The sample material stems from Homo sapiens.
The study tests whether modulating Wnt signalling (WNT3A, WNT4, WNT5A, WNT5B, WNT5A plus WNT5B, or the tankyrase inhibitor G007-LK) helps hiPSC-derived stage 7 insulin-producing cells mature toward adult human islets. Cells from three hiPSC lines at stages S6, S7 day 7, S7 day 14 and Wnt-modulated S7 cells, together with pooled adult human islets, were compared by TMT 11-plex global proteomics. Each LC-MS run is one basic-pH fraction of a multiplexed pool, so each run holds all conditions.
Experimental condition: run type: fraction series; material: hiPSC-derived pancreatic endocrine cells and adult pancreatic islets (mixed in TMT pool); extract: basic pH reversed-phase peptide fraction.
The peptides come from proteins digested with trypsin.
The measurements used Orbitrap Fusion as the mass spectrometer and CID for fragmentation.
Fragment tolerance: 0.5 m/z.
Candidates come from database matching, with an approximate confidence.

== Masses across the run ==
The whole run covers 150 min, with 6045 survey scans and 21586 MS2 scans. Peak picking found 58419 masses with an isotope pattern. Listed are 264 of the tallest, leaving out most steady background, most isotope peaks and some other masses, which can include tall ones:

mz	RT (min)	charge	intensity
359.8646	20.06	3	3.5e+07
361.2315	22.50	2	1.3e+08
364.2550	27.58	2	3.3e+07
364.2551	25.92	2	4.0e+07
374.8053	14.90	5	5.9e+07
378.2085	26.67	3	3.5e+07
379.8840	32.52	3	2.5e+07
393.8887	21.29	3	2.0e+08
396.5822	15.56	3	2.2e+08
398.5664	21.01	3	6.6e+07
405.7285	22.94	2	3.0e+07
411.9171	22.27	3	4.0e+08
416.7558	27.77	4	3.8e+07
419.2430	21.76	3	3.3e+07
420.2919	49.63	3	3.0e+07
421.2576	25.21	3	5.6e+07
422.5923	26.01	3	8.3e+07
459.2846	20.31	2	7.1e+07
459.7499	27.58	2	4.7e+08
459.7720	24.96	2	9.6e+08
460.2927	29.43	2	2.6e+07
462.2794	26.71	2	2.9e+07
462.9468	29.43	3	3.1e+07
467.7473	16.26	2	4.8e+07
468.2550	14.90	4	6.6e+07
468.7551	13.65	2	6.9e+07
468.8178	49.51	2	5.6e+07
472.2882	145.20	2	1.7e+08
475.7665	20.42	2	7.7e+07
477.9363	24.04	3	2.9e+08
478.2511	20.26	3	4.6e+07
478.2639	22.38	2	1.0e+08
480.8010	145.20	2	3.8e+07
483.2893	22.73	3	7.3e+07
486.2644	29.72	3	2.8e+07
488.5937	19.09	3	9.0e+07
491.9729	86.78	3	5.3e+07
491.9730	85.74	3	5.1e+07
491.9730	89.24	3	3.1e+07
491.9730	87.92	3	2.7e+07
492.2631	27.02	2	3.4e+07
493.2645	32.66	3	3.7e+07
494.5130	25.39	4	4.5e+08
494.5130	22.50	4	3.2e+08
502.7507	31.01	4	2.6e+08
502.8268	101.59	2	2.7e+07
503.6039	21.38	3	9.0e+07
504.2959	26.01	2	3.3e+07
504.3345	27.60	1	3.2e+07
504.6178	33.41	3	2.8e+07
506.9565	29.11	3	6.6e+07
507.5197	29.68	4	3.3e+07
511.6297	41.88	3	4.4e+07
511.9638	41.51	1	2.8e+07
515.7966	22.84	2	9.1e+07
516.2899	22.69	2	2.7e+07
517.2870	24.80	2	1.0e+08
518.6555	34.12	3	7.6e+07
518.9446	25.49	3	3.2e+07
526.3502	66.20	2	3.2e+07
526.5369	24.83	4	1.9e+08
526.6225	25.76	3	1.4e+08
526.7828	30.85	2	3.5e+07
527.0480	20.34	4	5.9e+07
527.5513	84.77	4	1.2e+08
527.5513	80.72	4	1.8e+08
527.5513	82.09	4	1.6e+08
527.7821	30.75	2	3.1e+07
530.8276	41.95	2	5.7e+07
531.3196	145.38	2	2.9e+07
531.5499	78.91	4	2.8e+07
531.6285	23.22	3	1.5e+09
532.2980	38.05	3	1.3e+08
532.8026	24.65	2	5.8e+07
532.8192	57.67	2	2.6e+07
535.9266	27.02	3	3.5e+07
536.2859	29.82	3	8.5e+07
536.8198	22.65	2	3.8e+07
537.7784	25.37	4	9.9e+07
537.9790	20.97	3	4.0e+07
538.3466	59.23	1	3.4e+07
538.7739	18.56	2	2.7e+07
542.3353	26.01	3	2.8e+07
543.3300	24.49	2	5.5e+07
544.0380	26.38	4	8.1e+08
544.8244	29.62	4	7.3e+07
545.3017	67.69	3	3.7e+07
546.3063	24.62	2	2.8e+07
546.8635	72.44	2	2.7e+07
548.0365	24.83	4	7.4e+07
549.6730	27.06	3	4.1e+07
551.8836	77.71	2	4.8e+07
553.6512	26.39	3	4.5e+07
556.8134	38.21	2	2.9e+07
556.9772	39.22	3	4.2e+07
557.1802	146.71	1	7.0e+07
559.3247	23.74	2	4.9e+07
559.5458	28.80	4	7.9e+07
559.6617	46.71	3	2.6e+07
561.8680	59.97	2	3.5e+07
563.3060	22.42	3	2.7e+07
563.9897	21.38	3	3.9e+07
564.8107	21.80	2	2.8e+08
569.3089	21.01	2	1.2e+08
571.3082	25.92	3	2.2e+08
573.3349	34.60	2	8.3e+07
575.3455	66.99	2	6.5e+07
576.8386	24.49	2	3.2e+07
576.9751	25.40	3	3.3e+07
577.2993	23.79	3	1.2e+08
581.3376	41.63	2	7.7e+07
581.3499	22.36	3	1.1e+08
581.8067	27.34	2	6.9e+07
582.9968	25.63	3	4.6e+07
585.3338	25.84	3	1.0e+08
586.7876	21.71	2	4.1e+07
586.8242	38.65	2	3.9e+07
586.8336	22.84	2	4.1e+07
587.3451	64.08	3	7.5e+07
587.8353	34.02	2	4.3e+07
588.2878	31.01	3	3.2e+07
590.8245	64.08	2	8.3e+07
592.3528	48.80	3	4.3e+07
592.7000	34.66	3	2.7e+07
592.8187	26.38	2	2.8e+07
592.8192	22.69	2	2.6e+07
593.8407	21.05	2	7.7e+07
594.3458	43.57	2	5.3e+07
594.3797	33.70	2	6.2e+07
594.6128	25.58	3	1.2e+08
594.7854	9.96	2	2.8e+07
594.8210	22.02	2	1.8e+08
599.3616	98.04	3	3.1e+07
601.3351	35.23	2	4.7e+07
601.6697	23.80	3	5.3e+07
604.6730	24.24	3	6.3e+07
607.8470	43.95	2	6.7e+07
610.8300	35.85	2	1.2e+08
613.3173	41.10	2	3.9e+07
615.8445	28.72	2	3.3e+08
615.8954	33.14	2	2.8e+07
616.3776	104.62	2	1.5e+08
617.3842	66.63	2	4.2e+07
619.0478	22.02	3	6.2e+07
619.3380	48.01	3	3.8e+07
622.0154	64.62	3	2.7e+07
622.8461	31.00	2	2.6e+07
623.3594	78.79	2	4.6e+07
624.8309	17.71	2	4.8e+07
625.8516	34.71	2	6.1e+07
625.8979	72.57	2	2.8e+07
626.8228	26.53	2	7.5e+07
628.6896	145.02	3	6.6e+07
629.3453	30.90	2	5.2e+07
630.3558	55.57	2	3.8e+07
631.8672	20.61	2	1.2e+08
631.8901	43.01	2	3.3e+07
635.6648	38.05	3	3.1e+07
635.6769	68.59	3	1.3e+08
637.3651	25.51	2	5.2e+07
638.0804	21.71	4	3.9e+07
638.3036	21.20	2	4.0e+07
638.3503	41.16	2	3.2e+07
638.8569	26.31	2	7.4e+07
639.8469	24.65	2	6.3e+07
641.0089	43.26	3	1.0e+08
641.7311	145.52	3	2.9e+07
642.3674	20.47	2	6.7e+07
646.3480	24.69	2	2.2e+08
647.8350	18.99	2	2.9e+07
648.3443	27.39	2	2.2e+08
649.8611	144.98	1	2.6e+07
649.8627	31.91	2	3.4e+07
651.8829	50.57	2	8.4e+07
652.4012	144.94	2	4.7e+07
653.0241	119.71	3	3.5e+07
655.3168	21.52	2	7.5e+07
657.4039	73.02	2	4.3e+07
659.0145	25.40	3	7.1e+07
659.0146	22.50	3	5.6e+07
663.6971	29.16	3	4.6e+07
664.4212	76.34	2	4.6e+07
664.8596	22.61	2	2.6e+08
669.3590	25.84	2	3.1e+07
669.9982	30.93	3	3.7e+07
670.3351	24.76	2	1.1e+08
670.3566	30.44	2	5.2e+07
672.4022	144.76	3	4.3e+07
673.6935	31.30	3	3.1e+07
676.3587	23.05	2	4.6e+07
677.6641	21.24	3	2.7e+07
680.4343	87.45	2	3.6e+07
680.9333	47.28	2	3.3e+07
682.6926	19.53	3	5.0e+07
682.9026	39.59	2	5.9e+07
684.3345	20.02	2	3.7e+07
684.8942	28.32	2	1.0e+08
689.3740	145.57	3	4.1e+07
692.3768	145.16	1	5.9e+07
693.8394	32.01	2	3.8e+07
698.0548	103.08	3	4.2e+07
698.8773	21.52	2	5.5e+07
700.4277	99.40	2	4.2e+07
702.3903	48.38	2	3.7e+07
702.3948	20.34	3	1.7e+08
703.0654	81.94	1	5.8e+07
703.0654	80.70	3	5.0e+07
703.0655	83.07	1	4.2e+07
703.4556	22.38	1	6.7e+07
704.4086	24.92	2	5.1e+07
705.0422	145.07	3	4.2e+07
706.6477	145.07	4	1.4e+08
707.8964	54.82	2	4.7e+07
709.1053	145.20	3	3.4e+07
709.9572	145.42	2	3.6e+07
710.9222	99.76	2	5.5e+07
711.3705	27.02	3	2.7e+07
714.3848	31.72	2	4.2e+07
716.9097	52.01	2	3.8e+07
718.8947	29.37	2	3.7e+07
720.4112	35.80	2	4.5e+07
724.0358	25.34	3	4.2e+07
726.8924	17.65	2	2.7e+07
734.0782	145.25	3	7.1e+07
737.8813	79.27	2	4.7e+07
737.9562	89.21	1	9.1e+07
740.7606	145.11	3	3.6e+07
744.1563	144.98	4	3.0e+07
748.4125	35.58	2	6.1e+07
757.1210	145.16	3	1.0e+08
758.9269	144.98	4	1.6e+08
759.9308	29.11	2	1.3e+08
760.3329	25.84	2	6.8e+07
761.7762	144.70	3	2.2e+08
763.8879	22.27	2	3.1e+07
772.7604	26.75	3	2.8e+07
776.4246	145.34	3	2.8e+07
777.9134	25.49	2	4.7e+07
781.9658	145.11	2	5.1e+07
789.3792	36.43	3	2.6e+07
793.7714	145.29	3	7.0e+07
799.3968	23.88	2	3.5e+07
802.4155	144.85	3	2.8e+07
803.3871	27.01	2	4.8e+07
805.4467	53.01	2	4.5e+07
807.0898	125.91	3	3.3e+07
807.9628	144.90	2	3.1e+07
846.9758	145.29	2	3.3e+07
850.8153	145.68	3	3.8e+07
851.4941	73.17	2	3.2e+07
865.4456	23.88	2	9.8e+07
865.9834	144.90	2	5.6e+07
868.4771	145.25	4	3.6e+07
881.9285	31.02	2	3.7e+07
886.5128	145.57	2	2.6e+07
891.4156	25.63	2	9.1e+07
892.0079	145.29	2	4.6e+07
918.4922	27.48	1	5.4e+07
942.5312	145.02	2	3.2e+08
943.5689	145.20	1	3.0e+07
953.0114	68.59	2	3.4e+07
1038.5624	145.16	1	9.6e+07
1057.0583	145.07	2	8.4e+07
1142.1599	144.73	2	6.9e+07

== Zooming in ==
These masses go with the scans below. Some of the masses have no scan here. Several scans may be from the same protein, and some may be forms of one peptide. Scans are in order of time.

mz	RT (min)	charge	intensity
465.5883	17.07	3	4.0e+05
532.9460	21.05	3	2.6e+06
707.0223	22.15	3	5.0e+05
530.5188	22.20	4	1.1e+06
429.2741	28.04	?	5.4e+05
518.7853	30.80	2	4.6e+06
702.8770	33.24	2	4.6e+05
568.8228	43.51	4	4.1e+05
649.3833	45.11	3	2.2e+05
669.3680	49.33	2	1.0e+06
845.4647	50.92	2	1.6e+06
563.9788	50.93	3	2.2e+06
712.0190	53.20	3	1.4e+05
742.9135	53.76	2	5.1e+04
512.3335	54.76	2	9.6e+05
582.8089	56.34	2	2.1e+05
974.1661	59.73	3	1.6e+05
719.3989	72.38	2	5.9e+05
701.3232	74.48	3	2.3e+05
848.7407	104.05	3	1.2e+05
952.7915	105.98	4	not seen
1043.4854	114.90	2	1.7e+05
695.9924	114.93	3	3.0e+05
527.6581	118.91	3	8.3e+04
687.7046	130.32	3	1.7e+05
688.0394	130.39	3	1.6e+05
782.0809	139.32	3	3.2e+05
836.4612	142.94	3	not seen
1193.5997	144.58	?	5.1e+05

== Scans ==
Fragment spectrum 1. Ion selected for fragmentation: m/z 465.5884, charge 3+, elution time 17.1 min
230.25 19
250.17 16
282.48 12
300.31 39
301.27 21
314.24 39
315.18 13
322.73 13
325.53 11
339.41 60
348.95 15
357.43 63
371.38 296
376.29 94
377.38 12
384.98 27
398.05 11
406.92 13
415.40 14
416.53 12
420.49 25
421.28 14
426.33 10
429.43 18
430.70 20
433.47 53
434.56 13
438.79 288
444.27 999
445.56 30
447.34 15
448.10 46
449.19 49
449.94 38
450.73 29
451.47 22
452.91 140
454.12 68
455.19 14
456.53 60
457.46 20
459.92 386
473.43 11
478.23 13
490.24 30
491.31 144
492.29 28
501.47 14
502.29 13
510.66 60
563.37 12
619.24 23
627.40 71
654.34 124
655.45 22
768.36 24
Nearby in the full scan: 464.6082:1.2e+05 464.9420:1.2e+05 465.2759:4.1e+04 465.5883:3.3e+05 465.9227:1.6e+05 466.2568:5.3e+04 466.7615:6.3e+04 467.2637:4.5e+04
Fragment matches:
* 314.24 = b3^2
* 371.38 = b4^2
* 376.29 = y1
* 377.38 = y1 13C
* 452.91 = b5^2
* 459.92 = precursor-H2O^3
* 490.24 = b2
* 491.31 = y2
* 492.29 = y2 13C
* 627.40 = b3
* 654.34 = y3
* 655.45 = y3 13C
* 768.36 = y4
Likeliest peptide: [TMT6plex]-IM[Oxidation]HNYDK[TMT6plex] [95%]

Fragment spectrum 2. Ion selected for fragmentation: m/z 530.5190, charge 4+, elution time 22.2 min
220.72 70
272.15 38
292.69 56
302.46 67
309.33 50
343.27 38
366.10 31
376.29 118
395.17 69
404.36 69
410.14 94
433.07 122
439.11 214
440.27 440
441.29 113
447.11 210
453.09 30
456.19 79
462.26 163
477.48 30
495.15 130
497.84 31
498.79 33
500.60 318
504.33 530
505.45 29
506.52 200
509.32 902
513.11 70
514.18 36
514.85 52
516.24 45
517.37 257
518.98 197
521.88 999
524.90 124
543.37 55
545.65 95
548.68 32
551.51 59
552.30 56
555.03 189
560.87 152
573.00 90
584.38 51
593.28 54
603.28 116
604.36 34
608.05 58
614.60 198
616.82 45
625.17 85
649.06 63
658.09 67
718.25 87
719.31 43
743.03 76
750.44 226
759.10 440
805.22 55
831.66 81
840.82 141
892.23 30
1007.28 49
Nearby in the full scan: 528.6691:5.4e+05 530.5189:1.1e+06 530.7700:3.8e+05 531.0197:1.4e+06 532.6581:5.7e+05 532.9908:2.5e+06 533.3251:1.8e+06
Fragment matches:
* 272.15 = y2
* 309.33 = b3^2
* 343.27 = y3
* 410.14 = b9^3
* 439.11 = b10^3
* 440.27 = y4
* 441.29 = y4 13C
* 447.11 = y8^2
* 504.33 = b2
* 505.45 = b2 13C
* 506.52 = b12^3
* 560.87 = b13^3
* 603.28 = y5
* 604.36 = y5 13C
* 614.60 = b9^2
* 718.25 = y6
* 719.31 = y6 13C
* 759.10 = b12^2
* 831.66 = b13-H2O^2
* 840.82 = b13^2
Likeliest peptide: [TMT6plex]-HHIIGDNPNSSDYPAPR [99%]

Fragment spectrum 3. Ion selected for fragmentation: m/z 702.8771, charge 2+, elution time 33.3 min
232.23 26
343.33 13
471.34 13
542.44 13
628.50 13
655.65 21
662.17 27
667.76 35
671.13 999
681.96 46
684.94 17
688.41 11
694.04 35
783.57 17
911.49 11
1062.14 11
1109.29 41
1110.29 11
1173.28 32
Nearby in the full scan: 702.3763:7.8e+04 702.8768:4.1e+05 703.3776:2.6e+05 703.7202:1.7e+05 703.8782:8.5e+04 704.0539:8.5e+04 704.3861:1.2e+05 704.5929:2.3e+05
Fragment matches:
* 232.23 = y2
* 343.33 = b1
* 471.34 = b2
* 542.44 = b3
* 655.65 = b4
* 694.04 = precursor-H2O^2
* 783.57 = b5
Likeliest peptide: [TMT6plex]-LQALQQM[Oxidation]DGR [90%]

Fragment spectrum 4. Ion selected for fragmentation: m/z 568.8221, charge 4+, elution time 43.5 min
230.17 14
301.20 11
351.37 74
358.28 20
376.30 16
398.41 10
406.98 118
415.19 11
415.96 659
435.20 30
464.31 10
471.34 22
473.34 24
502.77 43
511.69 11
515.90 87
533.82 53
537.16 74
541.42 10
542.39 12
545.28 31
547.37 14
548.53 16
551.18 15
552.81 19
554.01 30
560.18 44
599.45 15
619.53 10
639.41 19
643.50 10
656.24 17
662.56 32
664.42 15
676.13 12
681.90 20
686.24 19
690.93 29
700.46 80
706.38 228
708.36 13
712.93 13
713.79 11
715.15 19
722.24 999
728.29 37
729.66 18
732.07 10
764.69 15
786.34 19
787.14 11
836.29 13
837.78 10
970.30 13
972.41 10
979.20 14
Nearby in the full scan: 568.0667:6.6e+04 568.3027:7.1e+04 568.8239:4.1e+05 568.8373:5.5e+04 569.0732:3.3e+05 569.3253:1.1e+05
Fragment matches:
* 351.37 = y5^2
* 406.98 = y6-H2O^2
* 415.96 = y6^2 or y3
* 435.20 = y8^3
* 471.34 = b2
* 473.34 = y7^2
* 515.90 = y10^3
* 545.28 = y4
* 662.56 = b12^3
* 700.46 = a4 or b13^3
* 722.24 = b8^2
* 728.29 = b4
Likeliest peptide: [TMT6plex]-QLQELEK[TMT6plex]DEREQLR [99%]

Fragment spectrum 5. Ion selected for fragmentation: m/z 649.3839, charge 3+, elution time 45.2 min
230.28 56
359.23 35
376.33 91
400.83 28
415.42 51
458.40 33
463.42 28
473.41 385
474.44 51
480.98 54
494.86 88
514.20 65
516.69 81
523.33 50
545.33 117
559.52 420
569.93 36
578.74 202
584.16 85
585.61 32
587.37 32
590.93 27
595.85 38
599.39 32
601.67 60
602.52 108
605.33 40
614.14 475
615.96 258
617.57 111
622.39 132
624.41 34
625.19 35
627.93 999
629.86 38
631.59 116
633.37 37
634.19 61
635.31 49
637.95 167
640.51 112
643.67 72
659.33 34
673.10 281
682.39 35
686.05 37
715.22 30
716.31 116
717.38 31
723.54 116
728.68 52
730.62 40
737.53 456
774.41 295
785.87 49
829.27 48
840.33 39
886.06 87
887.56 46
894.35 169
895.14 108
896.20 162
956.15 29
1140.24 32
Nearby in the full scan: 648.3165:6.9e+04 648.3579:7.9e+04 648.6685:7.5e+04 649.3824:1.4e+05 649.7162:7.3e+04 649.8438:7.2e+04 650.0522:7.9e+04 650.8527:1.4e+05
Fragment matches:
* 376.33 = y1
* 473.41 = y2
* 474.44 = y2 13C
* 494.86 = b5^2
* 559.52 = a1 or b6^2
* 587.37 = b1
* 602.52 = y3
* 615.96 = b7^2
* 673.10 = b8^2
* 716.31 = y4
* 717.38 = y4 13C
* 737.53 = b9^2
Likeliest peptide: [TMT6plex]-K[TMT6plex]IGAC[Carbamidomethyl]ELNEPK[TMT6plex] [99%]

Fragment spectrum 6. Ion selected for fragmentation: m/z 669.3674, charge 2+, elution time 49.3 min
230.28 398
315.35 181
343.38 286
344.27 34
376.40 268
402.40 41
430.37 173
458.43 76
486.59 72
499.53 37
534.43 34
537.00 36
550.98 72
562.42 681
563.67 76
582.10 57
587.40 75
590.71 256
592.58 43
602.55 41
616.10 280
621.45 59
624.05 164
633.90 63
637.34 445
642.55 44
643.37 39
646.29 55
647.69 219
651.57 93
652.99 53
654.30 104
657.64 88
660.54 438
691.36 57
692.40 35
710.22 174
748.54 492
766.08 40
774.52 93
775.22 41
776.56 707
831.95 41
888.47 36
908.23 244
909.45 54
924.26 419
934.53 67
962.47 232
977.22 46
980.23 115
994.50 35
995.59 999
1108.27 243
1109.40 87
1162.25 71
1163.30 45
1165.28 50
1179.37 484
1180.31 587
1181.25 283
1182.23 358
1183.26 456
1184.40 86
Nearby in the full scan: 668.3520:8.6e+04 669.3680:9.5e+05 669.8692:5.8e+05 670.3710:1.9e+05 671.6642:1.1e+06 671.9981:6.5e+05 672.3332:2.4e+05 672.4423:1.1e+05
Fragment matches:
* 315.35 = a1
* 343.38 = b1
* 376.40 = y1
* 402.40 = a2
* 430.37 = b2
* 562.42 = y2 or a3
* 660.54 = precursor-H2O^2
* 691.36 = y3
* 748.54 = y4
* 776.56 = b5
* 934.53 = a6
* 962.47 = b6
* 995.59 = y6
Likeliest peptide: [TMT6plex]-LSC[Carbamidomethyl]GEWK[TMT6plex] [99%]

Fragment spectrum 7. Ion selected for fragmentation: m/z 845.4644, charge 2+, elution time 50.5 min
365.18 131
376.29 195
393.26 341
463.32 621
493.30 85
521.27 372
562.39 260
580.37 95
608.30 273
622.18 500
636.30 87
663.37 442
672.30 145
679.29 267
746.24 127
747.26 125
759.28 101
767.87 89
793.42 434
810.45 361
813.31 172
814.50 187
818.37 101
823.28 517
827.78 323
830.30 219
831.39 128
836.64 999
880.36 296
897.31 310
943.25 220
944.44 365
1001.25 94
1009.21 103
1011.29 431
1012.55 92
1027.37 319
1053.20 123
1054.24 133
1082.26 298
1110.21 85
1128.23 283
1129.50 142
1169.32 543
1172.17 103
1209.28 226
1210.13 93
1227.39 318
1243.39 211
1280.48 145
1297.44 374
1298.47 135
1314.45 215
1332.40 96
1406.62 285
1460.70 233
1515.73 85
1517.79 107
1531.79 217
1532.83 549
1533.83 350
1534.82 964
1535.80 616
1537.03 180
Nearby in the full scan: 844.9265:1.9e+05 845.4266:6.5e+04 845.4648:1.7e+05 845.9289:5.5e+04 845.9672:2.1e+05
Fragment matches:
* 365.18 = a1
* 376.29 = y1
* 393.26 = b1
* 463.32 = y2
* 493.30 = a2
* 521.27 = b2
* 562.39 = y3
* 580.37 = a3
* 608.30 = b3
* 663.37 = y4
* 679.29 = b4
* 793.42 = b5
* 810.45 = y5
* 836.64 = precursor-H2O^2
* 880.36 = b6
* 897.31 = y6
* 1011.29 = y7
* 1027.37 = b7
* 1082.26 = y8
* 1128.23 = b8
* 1169.32 = y9
* 1227.39 = b9
* 1280.48 = y10-NH3
* 1297.44 = y10
* 1298.47 = y10 13C
* 1314.45 = b10
Likeliest peptide: [TMT6plex]-YQSANSFTVSK[TMT6plex] [99%]

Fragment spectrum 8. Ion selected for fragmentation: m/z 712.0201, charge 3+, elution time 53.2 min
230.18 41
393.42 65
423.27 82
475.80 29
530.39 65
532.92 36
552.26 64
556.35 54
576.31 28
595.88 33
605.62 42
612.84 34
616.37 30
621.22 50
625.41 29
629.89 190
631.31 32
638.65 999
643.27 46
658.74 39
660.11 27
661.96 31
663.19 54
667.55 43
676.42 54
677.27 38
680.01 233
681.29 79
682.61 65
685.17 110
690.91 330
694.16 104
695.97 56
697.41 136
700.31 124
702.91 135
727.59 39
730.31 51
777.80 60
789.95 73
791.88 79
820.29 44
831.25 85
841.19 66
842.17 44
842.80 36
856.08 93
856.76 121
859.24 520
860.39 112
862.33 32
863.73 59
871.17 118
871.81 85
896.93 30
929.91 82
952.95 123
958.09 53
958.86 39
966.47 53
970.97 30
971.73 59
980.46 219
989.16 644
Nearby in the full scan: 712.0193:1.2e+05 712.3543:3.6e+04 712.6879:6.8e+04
Fragment matches:
* 423.27 = y3
* 475.80 = y7^2
* 532.92 = y8^2
* 552.26 = y4
* 556.35 = b2
* 638.65 = y10^2
* 643.27 = b3
* 681.29 = y5
* 694.16 = y11-H2O^2 or y11-NH3^2
* 702.91 = y11^2
* 730.31 = b4
* 789.95 = y13^2
* 791.88 = b11^2
* 856.76 = b12^2
* 859.24 = b5
* 860.39 = b5 13C
* 871.17 = y14^2
* 929.91 = b13^2
* 980.46 = b14^2
Likeliest peptide: [TMT6plex]-YYSSEPNNLREEFTR [99%]

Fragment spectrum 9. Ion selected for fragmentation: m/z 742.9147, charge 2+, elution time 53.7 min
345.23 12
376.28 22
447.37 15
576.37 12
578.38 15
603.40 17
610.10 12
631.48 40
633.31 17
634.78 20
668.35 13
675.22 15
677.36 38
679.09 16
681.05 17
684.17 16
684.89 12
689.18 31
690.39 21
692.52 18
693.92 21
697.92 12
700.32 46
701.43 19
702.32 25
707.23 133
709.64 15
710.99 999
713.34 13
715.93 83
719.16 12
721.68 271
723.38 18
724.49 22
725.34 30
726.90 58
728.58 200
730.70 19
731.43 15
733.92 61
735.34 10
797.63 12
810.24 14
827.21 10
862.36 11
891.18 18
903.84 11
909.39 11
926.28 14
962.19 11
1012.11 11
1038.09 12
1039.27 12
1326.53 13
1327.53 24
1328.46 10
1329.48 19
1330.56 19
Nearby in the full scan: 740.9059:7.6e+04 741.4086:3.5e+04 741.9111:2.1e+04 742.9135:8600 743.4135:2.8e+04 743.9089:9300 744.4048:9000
Fragment matches:
* 376.28 = y1
* 631.48 = b4
* 724.49 = y4-NH3
* 733.92 = precursor-H2O^2
Likeliest peptide: [TMT6plex]-DTGQIFAM[Oxidation]K[TMT6plex] [90%]

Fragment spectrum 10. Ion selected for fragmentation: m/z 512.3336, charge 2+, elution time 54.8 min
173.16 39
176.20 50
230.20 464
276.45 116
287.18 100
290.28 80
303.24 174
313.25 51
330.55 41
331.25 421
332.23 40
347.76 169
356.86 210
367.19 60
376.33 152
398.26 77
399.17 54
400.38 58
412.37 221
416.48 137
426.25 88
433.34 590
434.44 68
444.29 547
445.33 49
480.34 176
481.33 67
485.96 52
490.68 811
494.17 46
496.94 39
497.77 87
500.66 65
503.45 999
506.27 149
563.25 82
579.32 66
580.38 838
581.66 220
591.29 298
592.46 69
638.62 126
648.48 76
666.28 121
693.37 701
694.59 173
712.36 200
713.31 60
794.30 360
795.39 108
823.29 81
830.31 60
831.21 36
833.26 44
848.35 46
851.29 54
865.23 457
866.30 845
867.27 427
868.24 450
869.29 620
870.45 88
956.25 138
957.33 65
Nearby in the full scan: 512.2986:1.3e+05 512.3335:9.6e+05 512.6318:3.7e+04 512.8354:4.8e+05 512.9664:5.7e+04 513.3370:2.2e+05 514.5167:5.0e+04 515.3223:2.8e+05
Fragment matches: none made
Likeliest peptide: no reliable match

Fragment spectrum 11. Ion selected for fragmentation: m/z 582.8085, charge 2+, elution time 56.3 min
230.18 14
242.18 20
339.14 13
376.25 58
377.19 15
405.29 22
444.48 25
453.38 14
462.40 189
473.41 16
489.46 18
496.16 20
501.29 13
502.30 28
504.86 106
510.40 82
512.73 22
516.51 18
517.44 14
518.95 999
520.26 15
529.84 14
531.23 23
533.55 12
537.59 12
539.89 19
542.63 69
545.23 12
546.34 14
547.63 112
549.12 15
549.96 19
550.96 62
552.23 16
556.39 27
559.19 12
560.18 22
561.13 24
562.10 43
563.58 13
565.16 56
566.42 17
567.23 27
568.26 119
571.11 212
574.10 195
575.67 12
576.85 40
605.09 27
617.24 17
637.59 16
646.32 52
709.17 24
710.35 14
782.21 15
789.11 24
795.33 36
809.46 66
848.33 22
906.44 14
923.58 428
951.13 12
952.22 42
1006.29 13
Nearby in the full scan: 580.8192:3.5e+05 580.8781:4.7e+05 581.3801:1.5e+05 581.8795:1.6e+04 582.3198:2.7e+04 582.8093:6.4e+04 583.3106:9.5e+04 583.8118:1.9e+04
Fragment matches: none made
Likeliest peptide: none found

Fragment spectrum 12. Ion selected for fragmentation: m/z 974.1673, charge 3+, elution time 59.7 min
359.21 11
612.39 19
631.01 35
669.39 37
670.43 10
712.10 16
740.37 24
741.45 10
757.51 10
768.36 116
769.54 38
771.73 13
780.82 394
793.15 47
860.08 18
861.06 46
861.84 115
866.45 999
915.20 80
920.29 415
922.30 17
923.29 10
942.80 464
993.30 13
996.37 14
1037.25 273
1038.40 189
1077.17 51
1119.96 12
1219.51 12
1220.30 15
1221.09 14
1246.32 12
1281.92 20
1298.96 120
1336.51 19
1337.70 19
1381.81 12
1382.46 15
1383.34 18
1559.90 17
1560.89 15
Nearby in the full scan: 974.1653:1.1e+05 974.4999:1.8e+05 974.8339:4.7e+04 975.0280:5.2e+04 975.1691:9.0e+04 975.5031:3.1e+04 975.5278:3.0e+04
Fragment matches: none made
Likeliest peptide: none found

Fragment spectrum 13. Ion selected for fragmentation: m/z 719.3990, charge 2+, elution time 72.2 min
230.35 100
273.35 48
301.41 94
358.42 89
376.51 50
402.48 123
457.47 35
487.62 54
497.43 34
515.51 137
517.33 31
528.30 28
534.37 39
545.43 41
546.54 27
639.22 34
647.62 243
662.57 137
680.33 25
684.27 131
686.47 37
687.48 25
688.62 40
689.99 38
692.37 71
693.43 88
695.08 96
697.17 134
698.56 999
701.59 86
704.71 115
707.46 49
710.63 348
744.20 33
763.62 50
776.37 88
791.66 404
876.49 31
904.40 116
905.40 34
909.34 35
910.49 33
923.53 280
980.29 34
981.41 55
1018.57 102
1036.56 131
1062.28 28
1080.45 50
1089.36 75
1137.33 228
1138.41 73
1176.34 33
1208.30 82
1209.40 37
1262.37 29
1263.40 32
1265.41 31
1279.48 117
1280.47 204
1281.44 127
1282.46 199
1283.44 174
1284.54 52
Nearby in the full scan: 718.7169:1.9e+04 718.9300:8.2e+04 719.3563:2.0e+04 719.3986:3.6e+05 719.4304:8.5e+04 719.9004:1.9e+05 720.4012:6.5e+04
Fragment matches:
* 273.35 = a1
* 301.41 = b1
* 402.48 = b2
* 487.62 = a3
* 497.43 = b3-H2O
* 515.51 = b3
* 517.33 = y5-NH3
* 534.37 = y5
* 647.62 = y6
* 662.57 = b4
* 710.63 = precursor-H2O^2
* 763.62 = a5
* 776.37 = y7
* 791.66 = b5
* 923.53 = y8
* 1018.57 = b7 or y9-H2O
* 1036.56 = y9
Likeliest peptide: [TMT6plex]-ATIFEINASSR [99%]

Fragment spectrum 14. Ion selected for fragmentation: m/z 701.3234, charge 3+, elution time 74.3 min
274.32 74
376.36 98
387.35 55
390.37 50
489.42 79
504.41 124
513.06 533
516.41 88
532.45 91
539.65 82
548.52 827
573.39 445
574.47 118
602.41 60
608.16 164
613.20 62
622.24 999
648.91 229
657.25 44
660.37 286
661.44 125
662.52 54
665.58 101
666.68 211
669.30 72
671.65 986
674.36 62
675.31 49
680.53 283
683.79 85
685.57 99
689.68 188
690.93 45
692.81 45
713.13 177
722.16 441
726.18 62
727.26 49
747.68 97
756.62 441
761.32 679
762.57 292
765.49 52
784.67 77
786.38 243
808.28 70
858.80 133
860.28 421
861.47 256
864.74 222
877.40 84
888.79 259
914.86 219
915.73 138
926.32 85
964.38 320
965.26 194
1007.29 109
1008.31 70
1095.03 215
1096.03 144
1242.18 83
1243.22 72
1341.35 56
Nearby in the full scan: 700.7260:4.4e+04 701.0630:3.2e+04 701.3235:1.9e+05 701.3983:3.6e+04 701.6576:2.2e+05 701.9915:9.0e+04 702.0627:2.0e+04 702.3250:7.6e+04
Fragment matches:
* 274.32 = y2
* 387.35 = y3
* 390.37 = b1
* 504.41 = y9^2
* 516.41 = y4
* 539.65 = y10^2
* 573.39 = y5
* 574.47 = y5 13C
* 602.41 = b3
* 660.37 = y6
* 661.44 = y6 13C
* 671.65 = b9^2
* 722.16 = b10^2
* 756.62 = b11-H2O^2
* 761.32 = y7
* 765.49 = b11^2
* 808.28 = y14^2
* 858.80 = b13^2
* 860.28 = y8
* 861.47 = y8 13C
* 877.40 = b5
* 914.86 = b14^2
* 964.38 = b15^2
* 1007.29 = y9 or b6-NH3
* 1341.35 = b9
Likeliest peptide: [TMT6plex]-C[Carbamidomethyl]PDC[Carbamidomethyl]DM[Oxidation]AFVTSGELVR [99%]

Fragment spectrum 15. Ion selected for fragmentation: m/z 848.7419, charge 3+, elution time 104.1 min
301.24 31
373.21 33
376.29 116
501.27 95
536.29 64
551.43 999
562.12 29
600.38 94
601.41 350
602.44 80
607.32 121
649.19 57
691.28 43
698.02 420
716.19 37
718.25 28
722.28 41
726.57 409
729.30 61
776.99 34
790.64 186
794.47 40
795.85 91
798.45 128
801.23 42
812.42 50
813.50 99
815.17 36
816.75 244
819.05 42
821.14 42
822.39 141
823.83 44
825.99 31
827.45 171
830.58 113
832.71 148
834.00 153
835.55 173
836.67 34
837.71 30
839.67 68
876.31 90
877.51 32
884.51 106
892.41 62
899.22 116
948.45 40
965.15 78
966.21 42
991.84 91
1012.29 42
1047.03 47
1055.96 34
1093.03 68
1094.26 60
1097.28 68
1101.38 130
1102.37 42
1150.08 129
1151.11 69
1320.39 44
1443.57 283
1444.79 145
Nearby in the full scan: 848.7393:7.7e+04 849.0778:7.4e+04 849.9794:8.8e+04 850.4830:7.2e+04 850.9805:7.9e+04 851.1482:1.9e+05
Fragment matches:
* 301.24 = y3^2
* 376.29 = y1
* 551.43 = y7^2
* 562.12 = b4
* 601.41 = y3
* 602.44 = y3 13C
* 649.19 = b5
* 698.02 = y10^2
* 722.28 = b13^2
* 726.57 = y11^2
* 729.30 = y4
* 776.99 = b6
* 790.64 = y12^2
* 834.00 = b7
* 876.31 = y5
* 884.51 = y14^2
* 899.22 = b16-H2O^2
* 948.45 = y15^2
* 965.15 = b8
* 966.21 = b8 13C
* 991.84 = y16^2
* 1047.03 = y17-H2O^2
* 1055.96 = y17^2
* 1101.38 = y7
* 1102.37 = y7 13C
* 1150.08 = b10
* 1151.11 = b10 13C
* 1443.57 = b13
Likeliest peptide: [Acetyl]-M[Oxidation]DEQSQGMQGPPVPQFQPQK[TMT6plex] [98%]

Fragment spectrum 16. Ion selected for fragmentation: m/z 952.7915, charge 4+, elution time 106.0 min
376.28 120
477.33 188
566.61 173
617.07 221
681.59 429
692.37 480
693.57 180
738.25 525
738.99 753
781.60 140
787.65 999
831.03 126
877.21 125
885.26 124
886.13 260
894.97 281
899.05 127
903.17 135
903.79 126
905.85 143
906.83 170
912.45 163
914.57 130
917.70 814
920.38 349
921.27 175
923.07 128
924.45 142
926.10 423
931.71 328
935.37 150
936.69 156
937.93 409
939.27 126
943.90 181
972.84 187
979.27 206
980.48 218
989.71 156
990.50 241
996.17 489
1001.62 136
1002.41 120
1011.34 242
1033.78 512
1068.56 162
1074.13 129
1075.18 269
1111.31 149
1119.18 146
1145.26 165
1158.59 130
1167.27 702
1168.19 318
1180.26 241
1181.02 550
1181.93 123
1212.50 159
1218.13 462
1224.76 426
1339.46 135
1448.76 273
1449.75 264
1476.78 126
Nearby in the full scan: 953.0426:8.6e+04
Fragment matches:
* 376.28 = y1
* 477.33 = y2
* 566.61 = b6^2
* 617.07 = b7^2
* 681.59 = b8^2
* 692.37 = y4
* 693.57 = y4 13C
* 738.25 = b9^2
* 903.79 = y13^2
* 914.57 = b4-NH3
* 931.71 = b4
* 936.69 = b13-H2O^2
* 1075.18 = y16^2
* 1145.26 = b26^3
* 1167.27 = y18^2
* 1181.02 = b15^2
* 1339.46 = y21^2
* 1448.76 = y12
* 1449.75 = y12 13C
Likeliest peptide: [TMT6plex]-K[TMT6plex]SQESLTENPSETLK[TMT6plex]PATSISSISQTK[TMT6plex] [99%]

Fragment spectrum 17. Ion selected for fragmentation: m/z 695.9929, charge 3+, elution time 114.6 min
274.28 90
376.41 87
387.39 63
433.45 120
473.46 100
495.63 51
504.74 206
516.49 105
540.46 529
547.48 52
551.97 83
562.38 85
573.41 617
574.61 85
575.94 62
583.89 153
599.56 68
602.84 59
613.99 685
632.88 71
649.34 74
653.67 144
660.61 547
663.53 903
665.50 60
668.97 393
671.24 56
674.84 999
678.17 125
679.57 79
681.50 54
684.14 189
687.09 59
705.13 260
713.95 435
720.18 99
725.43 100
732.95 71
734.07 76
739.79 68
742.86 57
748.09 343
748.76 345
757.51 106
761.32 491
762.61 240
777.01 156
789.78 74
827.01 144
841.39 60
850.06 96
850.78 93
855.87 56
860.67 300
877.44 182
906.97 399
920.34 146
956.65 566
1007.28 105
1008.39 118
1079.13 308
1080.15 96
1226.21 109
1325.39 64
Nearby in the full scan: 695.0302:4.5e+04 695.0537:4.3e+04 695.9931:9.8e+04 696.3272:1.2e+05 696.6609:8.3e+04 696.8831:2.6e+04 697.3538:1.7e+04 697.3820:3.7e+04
Against scan 14, the neutral mass is about 15.99 Da lighter. Shared peaks include that scan's b5, y2, y3, y4, y5, y6, y7 and y8. Moved by the same mass, divided by the ion's charge: scan 14's b10^2 to 713.95, b11^2 to 757.51, b13^2 to 850.78, b14^2 to 906.97, b15^2 to 956.65.
Fragment matches:
* 274.28 = y2
* 387.39 = y3
* 504.74 = y9^2 or b6^2
* 516.49 = y4
* 573.41 = y5
* 574.61 = y5 13C
* 613.99 = b8^2
* 660.61 = y6
* 705.13 = b10-H2O^2
* 713.95 = b10^2
* 734.07 = y13-H2O^2
* 742.86 = y13^2
* 757.51 = b11^2
* 761.32 = y7
* 762.61 = b4
* 777.01 = b12-H2O^2
* 841.39 = b13-H2O^2
* 850.78 = b13^2
* 860.67 = y8
* 877.44 = b5
* 906.97 = b14^2
* 956.65 = b15^2
* 1008.39 = b6
Likeliest peptide: [TMT6plex]-C[Carbamidomethyl]PDC[Carbamidomethyl]DMAFVTSGELVR [99%]

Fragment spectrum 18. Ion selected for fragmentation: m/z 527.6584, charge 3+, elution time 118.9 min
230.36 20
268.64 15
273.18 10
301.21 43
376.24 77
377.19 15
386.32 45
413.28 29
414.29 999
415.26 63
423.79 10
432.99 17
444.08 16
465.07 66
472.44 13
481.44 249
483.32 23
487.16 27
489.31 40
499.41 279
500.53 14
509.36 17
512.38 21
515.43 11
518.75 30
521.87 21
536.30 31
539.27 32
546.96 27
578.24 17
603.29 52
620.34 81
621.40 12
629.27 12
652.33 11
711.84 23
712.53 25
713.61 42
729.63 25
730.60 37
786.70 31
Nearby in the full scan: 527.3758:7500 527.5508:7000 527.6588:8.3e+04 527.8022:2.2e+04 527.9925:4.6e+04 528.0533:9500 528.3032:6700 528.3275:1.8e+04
Fragment matches:
* 376.24 = y1
* 377.19 = y1 13C
* 386.32 = b1
* 481.44 = b6^2
* 489.31 = y2
* 499.41 = b2
* 500.53 = b2 13C
* 546.96 = b7^2
* 620.34 = y3
* 621.40 = y3 13C
Likeliest peptide: [TMT6plex]-RLFLSDMIK[TMT6plex] [99%]

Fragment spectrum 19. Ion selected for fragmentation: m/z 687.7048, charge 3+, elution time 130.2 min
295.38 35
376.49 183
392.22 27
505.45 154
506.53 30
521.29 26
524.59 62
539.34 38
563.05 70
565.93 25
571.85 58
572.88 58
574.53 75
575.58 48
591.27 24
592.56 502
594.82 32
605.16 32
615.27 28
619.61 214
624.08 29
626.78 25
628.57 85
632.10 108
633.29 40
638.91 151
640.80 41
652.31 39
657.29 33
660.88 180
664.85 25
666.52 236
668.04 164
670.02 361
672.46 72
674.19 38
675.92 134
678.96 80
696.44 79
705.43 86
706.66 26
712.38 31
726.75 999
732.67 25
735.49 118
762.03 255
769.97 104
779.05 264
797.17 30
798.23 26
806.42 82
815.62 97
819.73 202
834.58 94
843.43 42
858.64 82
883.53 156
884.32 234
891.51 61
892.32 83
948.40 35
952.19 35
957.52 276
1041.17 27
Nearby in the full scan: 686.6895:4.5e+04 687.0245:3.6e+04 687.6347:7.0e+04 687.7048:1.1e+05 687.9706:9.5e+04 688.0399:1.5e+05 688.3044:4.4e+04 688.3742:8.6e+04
Fragment matches:
* 376.49 = y1
* 505.45 = y2
* 506.53 = y2 13C
* 574.53 = y3-H2O
* 592.56 = y3
* 619.61 = b8-H2O^2
* 624.08 = y9^2
* 628.57 = b8^2
* 670.02 = b9-H2O^2
* 678.96 = b9^2
* 705.43 = y4
* 726.75 = b10-H2O^2
* 735.49 = b10^2
* 762.03 = y11-H2O^2
* 779.05 = b11^2
* 806.42 = y5
* 815.62 = b4
* 834.58 = b12-H2O^2
Likeliest peptide: [TMT6plex]-QYM[Oxidation]FPETLTISEK[TMT6plex] [99%]

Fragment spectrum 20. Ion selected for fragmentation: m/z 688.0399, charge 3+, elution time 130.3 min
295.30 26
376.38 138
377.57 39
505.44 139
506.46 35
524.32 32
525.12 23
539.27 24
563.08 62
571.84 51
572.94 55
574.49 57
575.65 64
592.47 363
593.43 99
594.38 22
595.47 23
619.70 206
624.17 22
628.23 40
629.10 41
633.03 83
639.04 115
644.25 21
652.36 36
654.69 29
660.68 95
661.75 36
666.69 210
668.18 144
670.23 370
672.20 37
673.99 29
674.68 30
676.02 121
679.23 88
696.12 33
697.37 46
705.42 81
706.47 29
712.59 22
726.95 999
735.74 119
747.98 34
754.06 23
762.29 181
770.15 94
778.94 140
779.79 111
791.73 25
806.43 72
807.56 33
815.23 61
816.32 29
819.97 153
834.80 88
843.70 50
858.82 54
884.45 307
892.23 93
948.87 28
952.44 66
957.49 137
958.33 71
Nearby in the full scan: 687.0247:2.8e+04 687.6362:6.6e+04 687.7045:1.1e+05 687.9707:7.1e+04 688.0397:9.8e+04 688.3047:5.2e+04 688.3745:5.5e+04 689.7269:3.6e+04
Fragment matches:
* 376.38 = y1
* 377.57 = y1 13C
* 505.44 = y2
* 506.46 = y2 13C
* 571.84 = b7^2
* 592.47 = y3
* 593.43 = y3 13C
* 670.23 = b9-H2O^2
* 679.23 = b9^2
* 705.42 = y4
* 706.47 = y4 13C
* 735.74 = b10^2
* 770.15 = b11-H2O^2
* 778.94 = b11^2
Likeliest peptide: [TMT6plex]-QYM[Oxidation]FPETLTISEK[TMT6plex] as its M+1 isotope [99%]

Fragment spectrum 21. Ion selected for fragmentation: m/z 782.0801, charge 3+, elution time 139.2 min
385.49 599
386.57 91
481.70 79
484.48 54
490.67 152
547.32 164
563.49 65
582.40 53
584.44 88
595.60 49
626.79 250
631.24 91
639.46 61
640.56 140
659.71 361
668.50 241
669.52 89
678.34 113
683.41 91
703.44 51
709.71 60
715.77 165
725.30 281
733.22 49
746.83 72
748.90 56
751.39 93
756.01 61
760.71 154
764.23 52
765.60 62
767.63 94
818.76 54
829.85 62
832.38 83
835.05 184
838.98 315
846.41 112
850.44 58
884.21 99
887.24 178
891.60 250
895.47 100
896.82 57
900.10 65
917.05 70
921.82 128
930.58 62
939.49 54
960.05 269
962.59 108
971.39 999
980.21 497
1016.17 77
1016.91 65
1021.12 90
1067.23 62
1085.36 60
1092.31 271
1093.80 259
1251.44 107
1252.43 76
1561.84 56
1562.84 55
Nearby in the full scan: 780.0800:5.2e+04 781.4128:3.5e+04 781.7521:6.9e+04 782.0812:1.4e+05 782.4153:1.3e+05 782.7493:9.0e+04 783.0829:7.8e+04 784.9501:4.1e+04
Fragment matches: none made
Likeliest peptide: no reliable match

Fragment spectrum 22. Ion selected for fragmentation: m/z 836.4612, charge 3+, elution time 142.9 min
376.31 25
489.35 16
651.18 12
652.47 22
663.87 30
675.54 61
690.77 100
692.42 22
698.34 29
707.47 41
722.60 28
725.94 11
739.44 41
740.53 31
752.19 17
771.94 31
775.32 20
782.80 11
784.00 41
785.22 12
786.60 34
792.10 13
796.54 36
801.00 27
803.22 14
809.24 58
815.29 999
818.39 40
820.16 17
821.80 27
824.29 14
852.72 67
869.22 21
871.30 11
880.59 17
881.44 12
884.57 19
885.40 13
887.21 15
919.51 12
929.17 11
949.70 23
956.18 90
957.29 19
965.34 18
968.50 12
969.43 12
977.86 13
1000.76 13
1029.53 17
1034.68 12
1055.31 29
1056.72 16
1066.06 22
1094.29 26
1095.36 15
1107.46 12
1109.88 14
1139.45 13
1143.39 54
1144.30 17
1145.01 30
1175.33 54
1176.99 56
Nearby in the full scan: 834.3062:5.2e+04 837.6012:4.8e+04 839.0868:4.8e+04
Fragment matches:
* 376.31 = y1
* 652.47 = y3
* 707.47 = b8^2
* 739.44 = y4
* 771.94 = b9^2
* 784.00 = y9^2
* 852.72 = y5
Likeliest peptide: [TMT6plex]-SGYQM[Oxidation]EK[TMT6plex]DELLSYIK[TMT6plex] [90%]

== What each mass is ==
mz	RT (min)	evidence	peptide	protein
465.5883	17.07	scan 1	[TMT6plex]-IM[Oxidation]HNYDK[TMT6plex]	PIK3R1
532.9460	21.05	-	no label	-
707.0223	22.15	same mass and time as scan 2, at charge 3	[TMT6plex]-HHIIGDNPNSSDYPAPR	NBEA
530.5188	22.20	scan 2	[TMT6plex]-HHIIGDNPNSSDYPAPR	NBEA
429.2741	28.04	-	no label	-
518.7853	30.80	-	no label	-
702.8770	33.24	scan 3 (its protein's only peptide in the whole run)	[TMT6plex]-LQALQQM[Oxidation]DGR	GOLGA4 (rests on one peptide)
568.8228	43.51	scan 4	[TMT6plex]-QLQELEK[TMT6plex]DEREQLR	TRIM21
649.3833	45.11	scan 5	[TMT6plex]-K[TMT6plex]IGAC[Carbamidomethyl]ELNEPK[TMT6plex]	DHX29
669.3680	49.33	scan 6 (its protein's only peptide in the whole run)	[TMT6plex]-LSC[Carbamidomethyl]GEWK[TMT6plex]	THNSL1 (rests on one peptide)
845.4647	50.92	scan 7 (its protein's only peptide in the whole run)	[TMT6plex]-YQSANSFTVSK[TMT6plex]	CRISPLD1 (rests on one peptide)
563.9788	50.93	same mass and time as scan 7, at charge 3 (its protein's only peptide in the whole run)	[TMT6plex]-YQSANSFTVSK[TMT6plex]	CRISPLD1 (rests on one peptide)
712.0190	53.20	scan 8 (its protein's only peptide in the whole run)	[TMT6plex]-YYSSEPNNLREEFTR	EPB41L4B (rests on one peptide)
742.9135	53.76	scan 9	[TMT6plex]-DTGQIFAM[Oxidation]K[TMT6plex]	CDC42BPG
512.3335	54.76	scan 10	no label	-
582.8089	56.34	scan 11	no label	-
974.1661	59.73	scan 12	no label	-
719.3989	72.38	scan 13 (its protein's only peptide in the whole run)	[TMT6plex]-ATIFEINASSR	DDX54 (rests on one peptide)
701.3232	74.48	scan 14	[TMT6plex]-C[Carbamidomethyl]PDC[Carbamidomethyl]DM[Oxidation]AFVTSGELVR	CTCF
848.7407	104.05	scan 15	[Acetyl]-M[Oxidation]DEQSQGMQGPPVPQFQPQK[TMT6plex]	NEK7
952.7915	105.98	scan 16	[TMT6plex]-K[TMT6plex]SQESLTENPSETLK[TMT6plex]PATSISSISQTK[TMT6plex]	NBEA
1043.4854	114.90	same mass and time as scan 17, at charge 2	[TMT6plex]-C[Carbamidomethyl]PDC[Carbamidomethyl]DMAFVTSGELVR	CTCF
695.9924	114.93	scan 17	[TMT6plex]-C[Carbamidomethyl]PDC[Carbamidomethyl]DMAFVTSGELVR	CTCF
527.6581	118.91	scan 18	[TMT6plex]-RLFLSDMIK[TMT6plex]	NBEA
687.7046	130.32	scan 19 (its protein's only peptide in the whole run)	[TMT6plex]-QYM[Oxidation]FPETLTISEK[TMT6plex]	MGAT2 (rests on one peptide)
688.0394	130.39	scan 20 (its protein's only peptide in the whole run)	[TMT6plex]-QYM[Oxidation]FPETLTISEK[TMT6plex] as its M+1 isotope	MGAT2 (rests on one peptide)
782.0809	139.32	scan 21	no label	-
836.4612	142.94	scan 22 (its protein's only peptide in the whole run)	[TMT6plex]-SGYQM[Oxidation]EK[TMT6plex]DELLSYIK[TMT6plex]	TRNT1 (rests on one peptide)
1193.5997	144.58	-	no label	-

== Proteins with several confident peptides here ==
- Scans 2, 16 and 18: 3 peptides of Neurobeachin (NBEA, Q8NFP9). These scans cover residues 866-874, 1713-1739 and 2757-2773 of its 2946 residues.